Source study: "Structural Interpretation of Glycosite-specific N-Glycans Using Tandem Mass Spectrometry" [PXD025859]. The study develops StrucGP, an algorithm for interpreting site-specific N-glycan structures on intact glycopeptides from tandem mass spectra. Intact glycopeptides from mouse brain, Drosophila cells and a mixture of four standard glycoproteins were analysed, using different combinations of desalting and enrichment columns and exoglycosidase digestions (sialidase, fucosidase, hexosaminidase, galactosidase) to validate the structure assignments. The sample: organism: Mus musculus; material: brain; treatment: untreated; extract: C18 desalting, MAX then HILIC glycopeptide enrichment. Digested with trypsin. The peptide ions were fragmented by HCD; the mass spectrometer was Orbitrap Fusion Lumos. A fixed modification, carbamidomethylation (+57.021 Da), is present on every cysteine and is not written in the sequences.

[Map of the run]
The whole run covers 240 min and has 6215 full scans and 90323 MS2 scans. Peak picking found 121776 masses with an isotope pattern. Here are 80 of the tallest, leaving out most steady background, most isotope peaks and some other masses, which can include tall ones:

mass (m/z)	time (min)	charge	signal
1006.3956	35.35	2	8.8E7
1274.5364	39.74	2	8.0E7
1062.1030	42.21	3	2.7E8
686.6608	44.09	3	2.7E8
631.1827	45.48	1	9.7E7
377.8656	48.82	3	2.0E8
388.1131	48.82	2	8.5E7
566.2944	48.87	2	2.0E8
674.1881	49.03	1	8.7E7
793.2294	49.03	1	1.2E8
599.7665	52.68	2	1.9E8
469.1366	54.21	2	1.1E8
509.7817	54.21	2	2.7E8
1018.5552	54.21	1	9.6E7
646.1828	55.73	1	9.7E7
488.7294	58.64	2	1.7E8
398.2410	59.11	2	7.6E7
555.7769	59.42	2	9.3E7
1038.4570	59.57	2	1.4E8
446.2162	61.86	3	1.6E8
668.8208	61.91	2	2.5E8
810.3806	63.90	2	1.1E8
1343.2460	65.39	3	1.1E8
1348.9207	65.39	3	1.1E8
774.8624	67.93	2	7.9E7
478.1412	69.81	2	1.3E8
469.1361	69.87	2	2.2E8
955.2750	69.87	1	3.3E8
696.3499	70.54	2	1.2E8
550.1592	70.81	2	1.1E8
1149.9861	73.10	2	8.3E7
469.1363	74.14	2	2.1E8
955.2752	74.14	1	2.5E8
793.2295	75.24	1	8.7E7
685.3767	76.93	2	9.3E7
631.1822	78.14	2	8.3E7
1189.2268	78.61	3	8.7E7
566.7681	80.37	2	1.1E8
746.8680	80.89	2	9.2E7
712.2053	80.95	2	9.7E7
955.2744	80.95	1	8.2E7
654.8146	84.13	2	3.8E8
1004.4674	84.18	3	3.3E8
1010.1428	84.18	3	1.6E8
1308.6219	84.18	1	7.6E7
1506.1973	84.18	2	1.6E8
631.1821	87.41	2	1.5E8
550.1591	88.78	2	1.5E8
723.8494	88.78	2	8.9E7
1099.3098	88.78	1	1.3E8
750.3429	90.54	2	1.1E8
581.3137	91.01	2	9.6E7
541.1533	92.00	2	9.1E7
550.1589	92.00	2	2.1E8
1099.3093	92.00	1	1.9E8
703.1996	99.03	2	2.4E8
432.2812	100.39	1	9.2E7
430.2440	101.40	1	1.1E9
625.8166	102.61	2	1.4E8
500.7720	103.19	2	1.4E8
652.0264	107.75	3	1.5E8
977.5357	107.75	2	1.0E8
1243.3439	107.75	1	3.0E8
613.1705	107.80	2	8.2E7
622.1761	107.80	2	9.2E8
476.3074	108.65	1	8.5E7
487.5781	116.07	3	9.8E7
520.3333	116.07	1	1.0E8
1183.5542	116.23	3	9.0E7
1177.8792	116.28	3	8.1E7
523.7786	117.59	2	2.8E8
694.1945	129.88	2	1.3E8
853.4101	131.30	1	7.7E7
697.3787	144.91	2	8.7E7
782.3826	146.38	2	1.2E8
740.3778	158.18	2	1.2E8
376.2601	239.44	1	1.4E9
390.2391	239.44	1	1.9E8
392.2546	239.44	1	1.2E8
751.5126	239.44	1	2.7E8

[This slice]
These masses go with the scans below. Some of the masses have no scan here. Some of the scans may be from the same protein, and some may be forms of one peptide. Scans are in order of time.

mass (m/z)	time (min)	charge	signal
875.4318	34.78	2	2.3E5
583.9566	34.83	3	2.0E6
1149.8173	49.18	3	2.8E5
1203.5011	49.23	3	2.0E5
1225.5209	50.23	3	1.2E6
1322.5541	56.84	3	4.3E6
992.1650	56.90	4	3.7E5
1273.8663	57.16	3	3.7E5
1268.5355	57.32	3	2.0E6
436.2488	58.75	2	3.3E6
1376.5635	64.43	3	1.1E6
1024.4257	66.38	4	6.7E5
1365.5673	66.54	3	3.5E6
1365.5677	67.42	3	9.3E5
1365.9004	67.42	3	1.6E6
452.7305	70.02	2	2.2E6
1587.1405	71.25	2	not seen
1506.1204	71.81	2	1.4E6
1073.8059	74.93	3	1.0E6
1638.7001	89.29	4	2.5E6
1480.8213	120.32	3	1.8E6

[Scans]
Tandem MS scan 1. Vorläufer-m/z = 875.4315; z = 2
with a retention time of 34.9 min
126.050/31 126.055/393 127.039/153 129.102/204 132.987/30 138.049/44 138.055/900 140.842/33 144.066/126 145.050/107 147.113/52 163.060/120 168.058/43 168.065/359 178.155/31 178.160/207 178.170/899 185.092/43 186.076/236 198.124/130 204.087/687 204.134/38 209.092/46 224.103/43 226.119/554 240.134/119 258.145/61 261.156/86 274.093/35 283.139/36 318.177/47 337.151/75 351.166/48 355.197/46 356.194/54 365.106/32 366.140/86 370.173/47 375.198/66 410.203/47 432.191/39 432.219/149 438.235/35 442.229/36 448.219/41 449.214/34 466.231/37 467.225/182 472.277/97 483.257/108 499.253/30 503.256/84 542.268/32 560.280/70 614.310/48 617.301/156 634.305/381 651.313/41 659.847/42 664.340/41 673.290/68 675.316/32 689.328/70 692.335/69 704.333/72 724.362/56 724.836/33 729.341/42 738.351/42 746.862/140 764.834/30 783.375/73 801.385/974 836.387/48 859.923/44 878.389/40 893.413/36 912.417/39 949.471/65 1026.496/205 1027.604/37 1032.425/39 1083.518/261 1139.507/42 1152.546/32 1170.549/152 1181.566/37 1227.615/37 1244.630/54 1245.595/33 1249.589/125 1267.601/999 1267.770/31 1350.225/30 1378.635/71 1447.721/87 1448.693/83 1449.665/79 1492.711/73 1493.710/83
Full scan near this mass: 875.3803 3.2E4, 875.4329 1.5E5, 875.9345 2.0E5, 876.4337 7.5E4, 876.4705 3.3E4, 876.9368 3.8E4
Sequence: KEPQPSGPQPSGGAGGGGGK (confidence 0.99)
Fragment assignments: y(1) at 147.113; y(2) at 204.134; y(3) at 261.156; y(4) at 318.177; y(5) at 375.198; y(6) at 432.219; y(7) at 503.256; y(8) at 560.280; y(9) at 617.301; y(10) at 704.333; y(11) at 801.385; y(13) at 1026.496; y(14) at 1083.518; y(14)++ at 542.268; y(15) at 1170.549; y(16) at 1267.601; y(16)++ at 634.305; y(18) at 1492.711; y(18)++ at 746.862; b(2) at 258.145; b(3) at 355.197; b(4) at 483.257; b(7) at 724.362; b(9) at 949.471; y(1)-H2O at 129.102; y(11)-H2O at 783.375; y(12)-NH3 at 912.417; y(15)-H2O at 1152.546; y(16)-H2O at 1249.589; y(17)-NH3 at 1378.635; y(17)-H2O++ at 689.328; y(18)-NH3++ at 738.351; b(2)-H2O at 240.134; b(4)-NH3 at 466.231; b(14)-NH3++ at 651.313; internal GPQ at 283.139; internal QPSG at 370.173; internal PQPS at 410.203; internal PQPSG at 467.225; y(18) M+1 at 1493.710

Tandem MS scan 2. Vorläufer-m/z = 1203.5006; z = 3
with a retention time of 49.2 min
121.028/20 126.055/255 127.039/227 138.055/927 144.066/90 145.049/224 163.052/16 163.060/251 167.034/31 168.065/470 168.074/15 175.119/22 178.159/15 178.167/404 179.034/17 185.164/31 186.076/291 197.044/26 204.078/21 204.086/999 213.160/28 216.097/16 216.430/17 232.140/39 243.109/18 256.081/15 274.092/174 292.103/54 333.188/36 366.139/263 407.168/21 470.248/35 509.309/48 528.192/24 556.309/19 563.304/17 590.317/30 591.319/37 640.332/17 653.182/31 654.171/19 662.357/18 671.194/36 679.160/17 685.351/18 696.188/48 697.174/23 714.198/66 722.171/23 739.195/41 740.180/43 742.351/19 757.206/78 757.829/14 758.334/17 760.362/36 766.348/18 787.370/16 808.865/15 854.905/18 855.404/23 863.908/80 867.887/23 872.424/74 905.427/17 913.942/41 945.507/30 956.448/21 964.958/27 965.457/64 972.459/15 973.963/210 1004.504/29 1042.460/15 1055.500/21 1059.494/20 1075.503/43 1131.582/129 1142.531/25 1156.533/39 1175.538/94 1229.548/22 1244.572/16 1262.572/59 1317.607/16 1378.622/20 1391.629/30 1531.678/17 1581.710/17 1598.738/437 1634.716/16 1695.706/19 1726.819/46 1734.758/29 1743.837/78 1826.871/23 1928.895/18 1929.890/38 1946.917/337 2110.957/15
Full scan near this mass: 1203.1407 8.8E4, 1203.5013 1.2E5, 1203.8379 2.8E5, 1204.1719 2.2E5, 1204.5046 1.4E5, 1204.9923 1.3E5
Sequence: VLTNQESPYQNHTGR, glycosylated (about 1865 Da of glycan, composition uncertain) (confidence 0.90)
Fragment assignments: y(1) at 175.119; y(2) at 232.140; y(3) at 333.188; y(4) at 470.248; y(8) at 972.459; y(9) at 1059.494; y(13) at 1531.678; y(13)++ at 766.348; b(2) at 213.160; b(5) at 556.309; b(6) at 685.351; y(9)-NH3 at 1042.460; y(13)-NH3++ at 757.829; a(2) at 185.164; HexNAc fragment oxonium at 138.055; HexNAc fragment oxonium at 144.066; HexNAc-2H2O oxonium at 168.065; HexNAc-H2O oxonium at 186.076; HexNAc oxonium at 204.086; HexHexNAc oxonium at 366.139; Hex2HexNAc oxonium at 528.192; Y0++ at 872.424; Y1++ at 973.963; Y2++ at 1075.503; Y3++ at 1156.533; Y0 at 1743.837; Y1 at 1946.917; internal TN at 216.097; internal NQ at 243.109; y(13)-NH3++ M+1 at 758.334

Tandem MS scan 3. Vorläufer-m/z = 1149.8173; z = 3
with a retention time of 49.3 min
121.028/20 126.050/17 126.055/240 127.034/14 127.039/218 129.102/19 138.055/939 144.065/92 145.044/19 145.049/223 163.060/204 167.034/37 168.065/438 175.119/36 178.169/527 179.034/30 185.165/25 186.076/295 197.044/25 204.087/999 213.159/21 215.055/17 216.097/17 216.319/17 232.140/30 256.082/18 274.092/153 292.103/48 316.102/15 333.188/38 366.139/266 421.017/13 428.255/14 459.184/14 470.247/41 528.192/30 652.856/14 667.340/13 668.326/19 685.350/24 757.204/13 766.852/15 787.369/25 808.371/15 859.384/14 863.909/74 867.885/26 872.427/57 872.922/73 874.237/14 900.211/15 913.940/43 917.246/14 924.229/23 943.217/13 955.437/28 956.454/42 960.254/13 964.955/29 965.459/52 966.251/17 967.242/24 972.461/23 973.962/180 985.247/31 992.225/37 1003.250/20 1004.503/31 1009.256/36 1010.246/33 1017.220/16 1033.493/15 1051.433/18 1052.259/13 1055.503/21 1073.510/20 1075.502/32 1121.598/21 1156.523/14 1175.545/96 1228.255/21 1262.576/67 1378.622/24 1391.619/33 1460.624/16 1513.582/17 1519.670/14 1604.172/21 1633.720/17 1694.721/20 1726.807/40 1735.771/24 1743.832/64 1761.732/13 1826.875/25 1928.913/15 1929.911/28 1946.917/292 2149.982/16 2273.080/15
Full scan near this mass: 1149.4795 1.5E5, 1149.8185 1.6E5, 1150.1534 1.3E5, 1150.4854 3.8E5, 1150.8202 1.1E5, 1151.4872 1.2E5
Sequence: VLTNQESPYQNHTGR with an N-glycan of about 1703 Da, composition not settled, taking the precursor as the M+1 isotope peak (confidence 0.90)
Fragment assignments: y(1) at 175.119; y(2) at 232.140; y(3) at 333.188; y(4) at 470.247; y(8) at 972.461; b(2) at 213.159; b(6) at 685.350; y(8)-NH3 at 955.437; b(6)-H2O at 667.340; b(6)-NH3 at 668.326; a(2) at 185.165; HexNAc fragment oxonium at 138.055; HexNAc fragment oxonium at 144.065; HexNAc-2H2O oxonium at 168.065; HexNAc-H2O oxonium at 186.076; HexNAc oxonium at 204.087; HexHexNAc oxonium at 366.139; Hex2HexNAc oxonium at 528.192; Y0++ at 872.427; Y1++ at 973.962; Y2++ at 1075.502; Y3++ at 1156.523; Y0 at 1743.832; Y1 at 1946.917; Y2 at 2149.982; internal TN at 216.097; internal NQES at 459.184; Y0++ M+1 at 872.922

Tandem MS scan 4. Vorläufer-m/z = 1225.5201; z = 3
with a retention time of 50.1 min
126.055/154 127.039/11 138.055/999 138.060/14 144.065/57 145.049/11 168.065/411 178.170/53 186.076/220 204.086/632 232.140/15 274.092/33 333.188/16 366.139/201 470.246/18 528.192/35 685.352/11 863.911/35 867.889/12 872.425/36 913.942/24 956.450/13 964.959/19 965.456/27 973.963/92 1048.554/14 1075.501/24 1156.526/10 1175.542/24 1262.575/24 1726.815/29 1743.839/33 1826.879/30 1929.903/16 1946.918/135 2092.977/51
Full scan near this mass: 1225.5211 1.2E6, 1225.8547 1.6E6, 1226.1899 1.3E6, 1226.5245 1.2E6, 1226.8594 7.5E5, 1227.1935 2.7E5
Sequence: VLTNQESPYQN(HexNAc4Hex6Fuc1)HTGR (confidence 0.90)
Fragment assignments: y(2) at 232.140; y(3) at 333.188; y(4) at 470.246; b(6) at 685.352; HexNAc fragment oxonium at 138.055; HexNAc fragment oxonium at 144.065; HexNAc-2H2O oxonium at 168.065; HexNAc-H2O oxonium at 186.076; HexNAc oxonium at 204.086; HexHexNAc oxonium at 366.139; Hex2HexNAc oxonium at 528.192; Y0++ at 872.425; Y1++ at 973.963; Y2++ at 1075.501; Y3++ at 1156.526; Y0 at 1743.839; Y1 at 1946.918; Y1+Fuc at 2092.977

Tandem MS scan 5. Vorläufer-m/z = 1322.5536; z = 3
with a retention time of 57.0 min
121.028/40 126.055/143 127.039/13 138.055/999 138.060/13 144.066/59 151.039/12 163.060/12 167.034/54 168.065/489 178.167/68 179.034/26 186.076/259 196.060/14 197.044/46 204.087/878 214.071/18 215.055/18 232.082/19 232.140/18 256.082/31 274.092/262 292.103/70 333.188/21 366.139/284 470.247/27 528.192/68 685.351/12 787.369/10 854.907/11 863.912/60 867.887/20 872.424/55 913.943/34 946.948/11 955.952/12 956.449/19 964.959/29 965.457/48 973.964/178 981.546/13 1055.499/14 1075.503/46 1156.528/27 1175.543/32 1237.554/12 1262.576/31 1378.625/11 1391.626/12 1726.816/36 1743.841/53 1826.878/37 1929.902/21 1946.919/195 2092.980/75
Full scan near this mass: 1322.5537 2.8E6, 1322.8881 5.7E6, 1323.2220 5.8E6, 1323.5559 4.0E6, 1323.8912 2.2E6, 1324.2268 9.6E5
Sequence: VLTNQESPYQN(HexNAc4Hex6Fuc1NeuAc1)HTGR (confidence 0.90)
Fragment assignments: y(2) at 232.140; y(3) at 333.188; y(4) at 470.247; b(6) at 685.351; HexNAc fragment oxonium at 138.055; HexNAc fragment oxonium at 144.066; HexNAc-2H2O oxonium at 168.065; HexNAc-H2O oxonium at 186.076; HexNAc oxonium at 204.087; NeuAc-H2O oxonium at 274.092; NeuAc oxonium at 292.103; HexHexNAc oxonium at 366.139; Hex2HexNAc oxonium at 528.192; Y0++ at 872.424; Y1++ at 973.964; Y2++ at 1075.503; Y3++ at 1156.528; Y4++ at 1237.554; Y0 at 1743.841; Y1 at 1946.919; Y1+Fuc at 2092.980

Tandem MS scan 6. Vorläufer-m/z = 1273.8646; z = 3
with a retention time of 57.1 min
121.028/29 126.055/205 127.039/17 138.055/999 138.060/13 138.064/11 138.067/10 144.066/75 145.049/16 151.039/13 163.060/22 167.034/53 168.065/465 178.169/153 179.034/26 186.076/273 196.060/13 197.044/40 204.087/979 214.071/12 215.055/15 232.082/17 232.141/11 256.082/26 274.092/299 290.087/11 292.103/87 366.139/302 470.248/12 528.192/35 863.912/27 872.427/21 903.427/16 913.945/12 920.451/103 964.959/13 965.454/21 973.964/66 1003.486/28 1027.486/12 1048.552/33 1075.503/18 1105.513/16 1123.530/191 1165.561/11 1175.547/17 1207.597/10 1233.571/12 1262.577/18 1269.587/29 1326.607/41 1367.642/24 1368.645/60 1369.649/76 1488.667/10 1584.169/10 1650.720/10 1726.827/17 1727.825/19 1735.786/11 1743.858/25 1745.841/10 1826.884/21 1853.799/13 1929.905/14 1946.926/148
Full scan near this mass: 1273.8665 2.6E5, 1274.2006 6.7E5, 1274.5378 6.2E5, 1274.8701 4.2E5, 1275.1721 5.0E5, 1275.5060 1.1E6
Sequence: unknown

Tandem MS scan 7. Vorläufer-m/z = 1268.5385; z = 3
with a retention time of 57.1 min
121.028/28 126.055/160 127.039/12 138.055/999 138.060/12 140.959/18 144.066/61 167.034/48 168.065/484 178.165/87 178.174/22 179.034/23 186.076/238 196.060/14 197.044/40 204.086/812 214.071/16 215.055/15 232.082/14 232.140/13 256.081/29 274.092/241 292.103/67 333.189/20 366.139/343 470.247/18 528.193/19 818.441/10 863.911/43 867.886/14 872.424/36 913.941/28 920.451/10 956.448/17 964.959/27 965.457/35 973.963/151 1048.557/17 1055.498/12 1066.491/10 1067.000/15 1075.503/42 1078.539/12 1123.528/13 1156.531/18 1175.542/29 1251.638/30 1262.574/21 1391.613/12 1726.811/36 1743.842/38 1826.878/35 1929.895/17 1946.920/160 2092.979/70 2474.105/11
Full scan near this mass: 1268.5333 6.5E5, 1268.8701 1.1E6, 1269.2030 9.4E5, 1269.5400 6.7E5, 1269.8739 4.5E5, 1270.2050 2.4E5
Sequence: VLTNQESPYQN(HexNAc4Hex5Fuc1NeuAc1)HTGR (confidence 0.90)
Fragment assignments: y(2) at 232.140; y(3) at 333.189; y(4) at 470.247; HexNAc fragment oxonium at 138.055; HexNAc fragment oxonium at 144.066; HexNAc-2H2O oxonium at 168.065; HexNAc-H2O oxonium at 186.076; HexNAc oxonium at 204.086; NeuAc-H2O oxonium at 274.092; NeuAc oxonium at 292.103; HexHexNAc oxonium at 366.139; Hex2HexNAc oxonium at 528.193; Y0++ at 872.424; Y1++ at 973.963; Y2++ at 1075.503; Y3++ at 1156.531; Y0 at 1743.842; Y1 at 1946.920; Y1+Fuc at 2092.979; Y4 at 2474.105

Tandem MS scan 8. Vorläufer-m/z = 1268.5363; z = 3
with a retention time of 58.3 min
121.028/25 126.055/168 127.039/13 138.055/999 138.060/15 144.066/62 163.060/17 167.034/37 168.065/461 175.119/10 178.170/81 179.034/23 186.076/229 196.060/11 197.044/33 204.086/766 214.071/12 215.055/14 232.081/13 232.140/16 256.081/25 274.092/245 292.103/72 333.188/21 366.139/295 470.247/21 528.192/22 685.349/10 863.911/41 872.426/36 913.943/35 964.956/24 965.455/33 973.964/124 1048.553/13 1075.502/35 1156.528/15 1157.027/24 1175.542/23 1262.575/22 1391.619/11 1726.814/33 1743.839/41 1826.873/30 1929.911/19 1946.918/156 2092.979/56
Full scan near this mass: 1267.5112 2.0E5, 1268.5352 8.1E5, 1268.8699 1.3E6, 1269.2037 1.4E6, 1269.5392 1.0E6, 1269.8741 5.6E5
Sequence: VLTNQESPYQN(HexNAc4Hex5Fuc1NeuAc1)HTGR (confidence 0.90)
Fragment assignments: y(1) at 175.119; y(2) at 232.140; y(3) at 333.188; y(4) at 470.247; b(6) at 685.349; HexNAc fragment oxonium at 138.055; HexNAc fragment oxonium at 144.066; HexNAc-2H2O oxonium at 168.065; HexNAc-H2O oxonium at 186.076; HexNAc oxonium at 204.086; NeuAc-H2O oxonium at 274.092; NeuAc oxonium at 292.103; HexHexNAc oxonium at 366.139; Hex2HexNAc oxonium at 528.192; Y0++ at 872.426; Y1++ at 973.964; Y2++ at 1075.502; Y3++ at 1156.528; Y0 at 1743.839; Y1 at 1946.918; Y1+Fuc at 2092.979; Y3++ M+1 at 1157.027

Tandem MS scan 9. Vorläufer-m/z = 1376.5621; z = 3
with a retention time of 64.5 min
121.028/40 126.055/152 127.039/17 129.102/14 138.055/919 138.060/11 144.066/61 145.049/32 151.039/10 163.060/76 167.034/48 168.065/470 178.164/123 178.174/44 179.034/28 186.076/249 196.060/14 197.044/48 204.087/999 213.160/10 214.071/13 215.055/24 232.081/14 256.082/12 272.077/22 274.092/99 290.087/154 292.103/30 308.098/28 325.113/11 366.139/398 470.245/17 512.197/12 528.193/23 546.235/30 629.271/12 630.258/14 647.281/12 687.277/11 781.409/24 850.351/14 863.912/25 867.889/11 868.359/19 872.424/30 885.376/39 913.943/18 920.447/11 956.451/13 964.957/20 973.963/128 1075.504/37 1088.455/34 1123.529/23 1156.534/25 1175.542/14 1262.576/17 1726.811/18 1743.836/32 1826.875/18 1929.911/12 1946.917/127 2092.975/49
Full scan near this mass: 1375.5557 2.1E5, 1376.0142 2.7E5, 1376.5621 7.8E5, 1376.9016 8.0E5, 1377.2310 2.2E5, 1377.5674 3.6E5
Sequence: unknown

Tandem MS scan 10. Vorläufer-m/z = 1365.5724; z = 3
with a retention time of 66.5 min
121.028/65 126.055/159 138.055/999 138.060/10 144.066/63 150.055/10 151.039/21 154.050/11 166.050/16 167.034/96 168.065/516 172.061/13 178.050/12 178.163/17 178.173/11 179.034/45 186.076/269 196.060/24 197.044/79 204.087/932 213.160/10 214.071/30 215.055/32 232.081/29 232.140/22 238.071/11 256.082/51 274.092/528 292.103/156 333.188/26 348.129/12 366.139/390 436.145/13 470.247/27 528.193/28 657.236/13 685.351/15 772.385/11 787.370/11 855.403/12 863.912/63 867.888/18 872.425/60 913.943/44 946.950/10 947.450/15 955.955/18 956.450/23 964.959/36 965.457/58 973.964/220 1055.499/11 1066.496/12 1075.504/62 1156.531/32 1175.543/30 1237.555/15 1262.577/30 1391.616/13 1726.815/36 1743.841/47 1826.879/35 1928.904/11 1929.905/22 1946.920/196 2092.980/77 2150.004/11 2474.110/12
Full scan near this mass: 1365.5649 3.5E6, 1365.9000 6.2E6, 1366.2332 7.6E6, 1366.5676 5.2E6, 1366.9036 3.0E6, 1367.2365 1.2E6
Sequence: VLTNQESPYQNHTGR plus an N-glycan near 2351 Da; its composition is open (confidence 0.90)
Fragment assignments: y(2) at 232.140; y(3) at 333.188; y(4) at 470.247; b(2) at 213.160; b(6) at 685.351; b(7) at 772.385; HexNAc fragment oxonium at 138.055; HexNAc fragment oxonium at 144.066; HexNAc-2H2O oxonium at 168.065; HexNAc-H2O oxonium at 186.076; HexNAc oxonium at 204.087; NeuAc-H2O oxonium at 274.092; NeuAc oxonium at 292.103; HexHexNAc oxonium at 366.139; Hex2HexNAc oxonium at 528.193; HexHexNAcNeuAc oxonium at 657.236; Y0++ at 872.425; Y1++ at 973.964; Y2++ at 1075.504; Y3++ at 1156.531; Y4++ at 1237.555; Y0 at 1743.841; Y1 at 1946.920; Y1+Fuc at 2092.980; Y2 at 2150.004; Y4 at 2474.110

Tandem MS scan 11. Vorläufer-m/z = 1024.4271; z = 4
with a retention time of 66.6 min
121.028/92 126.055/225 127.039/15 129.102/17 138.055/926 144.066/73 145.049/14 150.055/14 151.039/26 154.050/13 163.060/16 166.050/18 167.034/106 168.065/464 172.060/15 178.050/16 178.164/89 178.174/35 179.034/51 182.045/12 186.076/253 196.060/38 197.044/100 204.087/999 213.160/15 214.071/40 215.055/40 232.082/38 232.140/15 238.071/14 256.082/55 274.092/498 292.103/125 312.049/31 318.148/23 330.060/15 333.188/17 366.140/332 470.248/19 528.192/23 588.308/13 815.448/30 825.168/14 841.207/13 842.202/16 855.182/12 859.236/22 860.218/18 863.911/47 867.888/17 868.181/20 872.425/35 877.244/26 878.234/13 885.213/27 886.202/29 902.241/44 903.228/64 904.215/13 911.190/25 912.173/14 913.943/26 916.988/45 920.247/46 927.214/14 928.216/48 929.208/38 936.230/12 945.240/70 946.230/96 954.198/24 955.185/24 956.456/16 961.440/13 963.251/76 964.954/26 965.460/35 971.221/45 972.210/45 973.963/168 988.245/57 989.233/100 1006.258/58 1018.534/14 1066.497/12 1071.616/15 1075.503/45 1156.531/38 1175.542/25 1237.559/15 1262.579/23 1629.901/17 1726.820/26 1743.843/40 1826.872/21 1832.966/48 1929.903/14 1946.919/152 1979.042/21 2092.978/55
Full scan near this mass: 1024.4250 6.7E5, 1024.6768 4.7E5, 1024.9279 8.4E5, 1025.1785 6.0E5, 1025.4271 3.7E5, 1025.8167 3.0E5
Sequence: VLTNQESPYQN(HexNAc4Hex5Fuc1NeuAc2)HTGR (confidence 0.90)
Fragment assignments: y(2) at 232.140; y(3) at 333.188; y(4) at 470.248; b(2) at 213.160; HexNAc fragment oxonium at 138.055; HexNAc fragment oxonium at 144.066; HexNAc-2H2O oxonium at 168.065; HexNAc-H2O oxonium at 186.076; HexNAc oxonium at 204.087; NeuAc-H2O oxonium at 274.092; NeuAc oxonium at 292.103; HexHexNAc oxonium at 366.140; Hex2HexNAc oxonium at 528.192; Y0++ at 872.425; Y1++ at 973.963; Y2++ at 1075.503; Y3++ at 1156.531; Y4++ at 1237.559; Y0 at 1743.843; Y1 at 1946.919; Y1+Fuc at 2092.978

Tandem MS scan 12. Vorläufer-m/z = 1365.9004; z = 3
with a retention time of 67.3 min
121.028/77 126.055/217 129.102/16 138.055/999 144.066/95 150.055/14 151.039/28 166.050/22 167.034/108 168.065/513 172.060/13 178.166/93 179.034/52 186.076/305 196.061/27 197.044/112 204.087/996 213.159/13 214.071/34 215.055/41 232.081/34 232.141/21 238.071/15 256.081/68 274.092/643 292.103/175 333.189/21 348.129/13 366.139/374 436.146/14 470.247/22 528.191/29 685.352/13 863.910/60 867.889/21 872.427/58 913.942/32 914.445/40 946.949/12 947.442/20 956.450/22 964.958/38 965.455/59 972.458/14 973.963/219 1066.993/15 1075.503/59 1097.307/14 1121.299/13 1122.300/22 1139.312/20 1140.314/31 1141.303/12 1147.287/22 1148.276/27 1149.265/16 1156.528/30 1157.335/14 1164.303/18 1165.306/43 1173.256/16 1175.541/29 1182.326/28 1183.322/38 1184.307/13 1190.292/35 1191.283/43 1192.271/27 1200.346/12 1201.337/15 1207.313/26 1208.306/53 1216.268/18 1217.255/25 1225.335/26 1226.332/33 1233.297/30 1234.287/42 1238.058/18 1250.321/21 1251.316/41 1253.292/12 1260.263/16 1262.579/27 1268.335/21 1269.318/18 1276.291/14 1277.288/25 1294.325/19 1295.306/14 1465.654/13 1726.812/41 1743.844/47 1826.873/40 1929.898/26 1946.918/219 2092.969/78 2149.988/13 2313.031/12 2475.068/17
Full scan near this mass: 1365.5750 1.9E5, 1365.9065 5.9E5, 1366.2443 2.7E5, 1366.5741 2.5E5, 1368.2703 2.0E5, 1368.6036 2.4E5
Sequence: VLTNQESPYQN(HexNAc4Hex5Fuc1NeuAc2)HTGR at M+1 (confidence 0.90)
Fragment assignments: y(2) at 232.141; y(3) at 333.189; y(4) at 470.247; y(8) at 972.458; b(2) at 213.159; b(6) at 685.352; HexNAc fragment oxonium at 138.055; HexNAc fragment oxonium at 144.066; HexNAc-2H2O oxonium at 168.065; HexNAc-H2O oxonium at 186.076; HexNAc oxonium at 204.087; NeuAc-H2O oxonium at 274.092; NeuAc oxonium at 292.103; HexHexNAc oxonium at 366.139; Hex2HexNAc oxonium at 528.191; Y0++ at 872.427; Y1++ at 973.963; Y2++ at 1075.503; Y3++ at 1156.528; Y0 at 1743.844; Y1 at 1946.918; Y1+Fuc at 2092.969; Y2 at 2149.988

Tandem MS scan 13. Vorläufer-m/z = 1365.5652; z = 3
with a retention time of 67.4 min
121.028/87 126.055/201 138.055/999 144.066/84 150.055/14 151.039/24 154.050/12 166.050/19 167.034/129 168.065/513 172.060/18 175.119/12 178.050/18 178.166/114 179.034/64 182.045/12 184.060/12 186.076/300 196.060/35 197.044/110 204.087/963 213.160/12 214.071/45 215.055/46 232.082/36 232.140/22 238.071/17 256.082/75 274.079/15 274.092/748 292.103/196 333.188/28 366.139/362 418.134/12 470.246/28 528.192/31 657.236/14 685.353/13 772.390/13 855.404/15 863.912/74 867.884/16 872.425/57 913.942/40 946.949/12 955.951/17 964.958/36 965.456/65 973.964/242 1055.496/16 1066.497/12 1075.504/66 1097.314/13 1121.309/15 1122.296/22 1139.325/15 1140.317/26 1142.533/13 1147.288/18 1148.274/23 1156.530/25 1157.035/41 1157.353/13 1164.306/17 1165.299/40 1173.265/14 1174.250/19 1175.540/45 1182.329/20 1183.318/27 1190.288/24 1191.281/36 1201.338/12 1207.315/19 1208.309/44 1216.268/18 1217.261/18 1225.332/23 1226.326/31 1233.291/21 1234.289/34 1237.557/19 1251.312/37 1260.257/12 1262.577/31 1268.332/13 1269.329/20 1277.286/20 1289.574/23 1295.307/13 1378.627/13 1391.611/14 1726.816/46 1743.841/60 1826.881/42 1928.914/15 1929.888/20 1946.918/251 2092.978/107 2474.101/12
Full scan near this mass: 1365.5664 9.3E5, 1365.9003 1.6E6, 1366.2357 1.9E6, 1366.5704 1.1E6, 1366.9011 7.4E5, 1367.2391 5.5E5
Sequence: VLTNQESPYQN(HexNAc4Hex5Fuc1NeuAc2)HTGR (confidence 0.90)
Fragment assignments: y(1) at 175.119; y(2) at 232.140; y(3) at 333.188; y(4) at 470.246; b(2) at 213.160; b(6) at 685.353; b(7) at 772.390; HexNAc fragment oxonium at 138.055; HexNAc fragment oxonium at 144.066; HexNAc-2H2O oxonium at 168.065; HexNAc-H2O oxonium at 186.076; HexNAc oxonium at 204.087; NeuAc-H2O oxonium at 274.092; NeuAc oxonium at 292.103; HexHexNAc oxonium at 366.139; Hex2HexNAc oxonium at 528.192; HexHexNAcNeuAc oxonium at 657.236; Y0++ at 872.425; Y1++ at 973.964; Y2++ at 1075.504; Y3++ at 1156.530; Y4++ at 1237.557; Y0 at 1743.841; Y1 at 1946.918; Y1+Fuc at 2092.978; Y4 at 2474.101; Y3++ M+1 at 1157.035

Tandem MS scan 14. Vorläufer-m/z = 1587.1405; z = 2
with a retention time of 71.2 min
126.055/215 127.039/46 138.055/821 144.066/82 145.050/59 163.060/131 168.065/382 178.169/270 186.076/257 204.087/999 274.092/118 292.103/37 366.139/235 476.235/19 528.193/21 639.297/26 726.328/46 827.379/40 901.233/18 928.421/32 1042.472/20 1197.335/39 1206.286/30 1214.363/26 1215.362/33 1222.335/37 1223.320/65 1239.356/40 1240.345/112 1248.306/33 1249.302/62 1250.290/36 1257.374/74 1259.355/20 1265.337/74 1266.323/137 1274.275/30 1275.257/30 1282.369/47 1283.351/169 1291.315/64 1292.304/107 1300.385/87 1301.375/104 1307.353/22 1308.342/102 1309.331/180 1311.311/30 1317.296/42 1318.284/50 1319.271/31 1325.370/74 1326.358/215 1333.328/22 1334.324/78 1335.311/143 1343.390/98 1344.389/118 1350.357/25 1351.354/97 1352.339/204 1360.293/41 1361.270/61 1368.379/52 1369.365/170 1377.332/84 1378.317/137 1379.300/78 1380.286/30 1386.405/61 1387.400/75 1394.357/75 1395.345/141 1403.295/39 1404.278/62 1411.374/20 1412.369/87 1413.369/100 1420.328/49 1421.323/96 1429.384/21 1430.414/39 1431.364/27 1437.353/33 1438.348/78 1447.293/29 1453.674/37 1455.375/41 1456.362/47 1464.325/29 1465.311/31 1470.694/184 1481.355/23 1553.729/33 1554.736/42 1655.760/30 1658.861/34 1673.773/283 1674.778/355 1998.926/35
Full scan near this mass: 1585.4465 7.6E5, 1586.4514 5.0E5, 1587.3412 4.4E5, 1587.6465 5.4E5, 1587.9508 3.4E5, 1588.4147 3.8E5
Sequence: SVLENTTSYEEAK, glycosylated (about 1703 Da of glycan, composition uncertain) (confidence 0.90)
Fragment assignments: y(4) at 476.235; y(5) at 639.297; y(6) at 726.328; y(7) at 827.379; y(8) at 928.421; y(9) at 1042.472; HexNAc fragment oxonium at 138.055; HexNAc fragment oxonium at 144.066; HexNAc-2H2O oxonium at 168.065; HexNAc-H2O oxonium at 186.076; HexNAc oxonium at 204.087; HexHexNAc oxonium at 366.139; Hex2HexNAc oxonium at 528.193; Y0 at 1470.694; Y1 at 1673.773; Y1 M+1 at 1674.778

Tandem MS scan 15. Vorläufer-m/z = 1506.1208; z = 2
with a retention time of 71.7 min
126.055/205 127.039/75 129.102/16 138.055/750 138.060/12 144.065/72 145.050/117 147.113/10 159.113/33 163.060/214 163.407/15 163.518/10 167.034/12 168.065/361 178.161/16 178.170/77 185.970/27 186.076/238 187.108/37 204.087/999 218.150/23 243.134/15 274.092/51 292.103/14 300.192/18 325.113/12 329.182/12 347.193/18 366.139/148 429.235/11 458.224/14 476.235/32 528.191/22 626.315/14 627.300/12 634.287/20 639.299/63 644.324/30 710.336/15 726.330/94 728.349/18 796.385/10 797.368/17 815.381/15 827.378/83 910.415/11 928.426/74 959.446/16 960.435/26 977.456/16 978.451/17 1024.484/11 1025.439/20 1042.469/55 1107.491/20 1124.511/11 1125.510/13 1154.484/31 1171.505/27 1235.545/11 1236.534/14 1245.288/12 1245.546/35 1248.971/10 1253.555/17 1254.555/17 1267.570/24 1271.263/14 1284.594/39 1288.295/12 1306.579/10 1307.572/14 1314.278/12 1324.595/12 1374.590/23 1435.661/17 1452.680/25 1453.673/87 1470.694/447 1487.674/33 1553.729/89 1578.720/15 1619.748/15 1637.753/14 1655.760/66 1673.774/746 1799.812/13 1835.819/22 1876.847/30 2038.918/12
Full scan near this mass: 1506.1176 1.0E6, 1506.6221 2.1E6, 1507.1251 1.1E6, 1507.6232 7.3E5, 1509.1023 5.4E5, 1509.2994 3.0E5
Sequence: SVLENTTSYEEAK with an N-glycan of about 1541 Da, composition not settled (confidence 0.90)
Fragment assignments: y(1) at 147.113; y(2) at 218.150; y(3) at 347.193; y(4) at 476.235; y(5) at 639.299; y(6) at 726.330; y(7) at 827.378; y(8) at 928.426; y(9) at 1042.469; y(10) at 1171.505; y(11) at 1284.594; b(2) at 187.108; b(3) at 300.192; b(4) at 429.235; b(6) at 644.324; b(10) at 1124.511; b(11) at 1253.555; b(12) at 1324.595; y(1)-H2O at 129.102; y(3)-H2O at 329.182; y(4)-H2O at 458.224; y(8)-H2O at 910.415; y(9)-NH3 at 1025.439; y(10)-NH3 at 1154.484; y(11)-NH3 at 1267.570; y(11)-NH3++ at 634.287; b(6)-H2O at 626.315; b(6)-NH3 at 627.300; b(7)-NH3 at 728.349; b(8)-NH3 at 815.381; b(9)-H2O at 977.456; b(9)-NH3 at 978.451; b(10)-NH3 at 1107.491; b(11)-H2O at 1235.545; b(11)-NH3 at 1236.534; b(12)-H2O at 1306.579; b(12)-NH3 at 1307.572; a(2) at 159.113; HexNAc fragment oxonium at 138.055; HexNAc fragment oxonium at 144.065; HexNAc-2H2O oxonium at 168.065; HexNAc-H2O oxonium at 186.076; HexNAc oxonium at 204.087; HexHexNAc oxonium at 366.139; Hex2HexNAc oxonium at 528.191; Y0 at 1470.694; Y1 at 1673.774; Y2 at 1876.847; Y3 at 2038.918; internal LE at 243.134; b(10) M+1 at 1125.510; b(11) M+1 at 1254.555

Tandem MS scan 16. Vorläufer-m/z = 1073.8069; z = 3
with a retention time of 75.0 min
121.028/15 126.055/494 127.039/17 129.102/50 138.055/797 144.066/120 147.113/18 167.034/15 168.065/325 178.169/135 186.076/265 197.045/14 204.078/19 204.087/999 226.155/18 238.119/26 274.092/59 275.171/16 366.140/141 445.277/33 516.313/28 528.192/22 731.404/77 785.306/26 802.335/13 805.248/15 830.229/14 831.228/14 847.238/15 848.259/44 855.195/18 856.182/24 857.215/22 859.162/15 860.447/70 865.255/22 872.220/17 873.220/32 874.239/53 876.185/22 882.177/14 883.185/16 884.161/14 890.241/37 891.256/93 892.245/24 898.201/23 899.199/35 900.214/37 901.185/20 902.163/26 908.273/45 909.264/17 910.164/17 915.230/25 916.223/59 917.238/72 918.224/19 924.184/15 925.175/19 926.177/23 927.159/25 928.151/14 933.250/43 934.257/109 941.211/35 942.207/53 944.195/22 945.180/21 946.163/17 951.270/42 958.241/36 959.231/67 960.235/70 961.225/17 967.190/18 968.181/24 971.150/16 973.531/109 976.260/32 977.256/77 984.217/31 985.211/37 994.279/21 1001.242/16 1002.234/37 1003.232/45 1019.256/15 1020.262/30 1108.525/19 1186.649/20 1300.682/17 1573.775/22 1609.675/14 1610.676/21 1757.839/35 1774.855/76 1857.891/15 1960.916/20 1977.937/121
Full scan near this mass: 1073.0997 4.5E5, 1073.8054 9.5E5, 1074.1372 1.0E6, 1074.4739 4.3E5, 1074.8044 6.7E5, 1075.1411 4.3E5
Sequence: SNGSENNVLESQAGIQK carrying about 1445 Da of N-glycan of unsettled composition (confidence 0.90)
Fragment assignments: y(1) at 147.113; y(2) at 275.171; y(4) at 445.277; y(5) at 516.313; y(7) at 731.404; y(8) at 860.447; y(9) at 973.531; y(11) at 1186.649; y(12) at 1300.682; y(15) at 1573.775; b(8) at 802.335; y(1)-H2O at 129.102; b(8)-NH3 at 785.306; HexNAc fragment oxonium at 138.055; HexNAc fragment oxonium at 144.066; HexNAc-2H2O oxonium at 168.065; HexNAc-H2O oxonium at 186.076; HexNAc oxonium at 204.087; HexHexNAc oxonium at 366.140; Hex2HexNAc oxonium at 528.192; Y0 at 1774.855; Y1 at 1977.937

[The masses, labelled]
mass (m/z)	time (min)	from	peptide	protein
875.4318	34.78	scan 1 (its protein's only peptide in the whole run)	KEPQPSGPQPSGGAGGGGGK	Afg3l2 (rests on one peptide)
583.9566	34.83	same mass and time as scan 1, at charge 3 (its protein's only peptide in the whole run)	KEPQPSGPQPSGGAGGGGGK	Afg3l2 (rests on one peptide)
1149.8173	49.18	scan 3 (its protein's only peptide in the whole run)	VLTNQESPYQNHTGR plus an N-glycan near 1703 Da; its composition is open, taking the precursor as the M+1 isotope peak	C1qa (rests on one peptide)
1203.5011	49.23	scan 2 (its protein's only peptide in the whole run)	VLTNQESPYQNHTGR plus an N-glycan near 1865 Da; its composition is open	C1qa (rests on one peptide)
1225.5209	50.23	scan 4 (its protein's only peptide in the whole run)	VLTNQESPYQN(HexNAc4Hex6Fuc1)HTGR	C1qa (rests on one peptide)
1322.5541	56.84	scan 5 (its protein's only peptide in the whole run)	VLTNQESPYQN(HexNAc4Hex6Fuc1NeuAc1)HTGR	C1qa (rests on one peptide)
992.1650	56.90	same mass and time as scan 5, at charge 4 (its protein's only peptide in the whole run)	VLTNQESPYQN(HexNAc4Hex6Fuc1NeuAc1)HTGR	C1qa (rests on one peptide)
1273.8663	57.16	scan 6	unknown	-
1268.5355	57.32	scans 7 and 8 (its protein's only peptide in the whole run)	VLTNQESPYQN(HexNAc4Hex5Fuc1NeuAc1)HTGR	C1qa (rests on one peptide)
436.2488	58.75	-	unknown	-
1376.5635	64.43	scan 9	unknown	-
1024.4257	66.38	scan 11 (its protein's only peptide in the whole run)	VLTNQESPYQN(HexNAc4Hex5Fuc1NeuAc2)HTGR	C1qa (rests on one peptide)
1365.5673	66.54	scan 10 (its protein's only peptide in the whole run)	VLTNQESPYQNHTGR carrying about 2351 Da of N-glycan of unsettled composition	C1qa (rests on one peptide)
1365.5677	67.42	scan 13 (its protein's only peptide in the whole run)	VLTNQESPYQN(HexNAc4Hex5Fuc1NeuAc2)HTGR	C1qa (rests on one peptide)
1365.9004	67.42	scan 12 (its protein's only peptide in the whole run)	VLTNQESPYQN(HexNAc4Hex5Fuc1NeuAc2)HTGR at M+1	C1qa (rests on one peptide)
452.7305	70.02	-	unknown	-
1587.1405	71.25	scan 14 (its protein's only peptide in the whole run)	SVLENTTSYEEAK carrying about 1703 Da of N-glycan of unsettled composition	Asah1 (rests on one peptide)
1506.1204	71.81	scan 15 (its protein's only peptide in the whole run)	SVLENTTSYEEAK with an N-glycan of about 1541 Da, composition not settled	Asah1 (rests on one peptide)
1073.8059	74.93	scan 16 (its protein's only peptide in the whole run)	SNGSENNVLESQAGIQK with an N-glycan of about 1445 Da, composition not settled	Grid2 (rests on one peptide)
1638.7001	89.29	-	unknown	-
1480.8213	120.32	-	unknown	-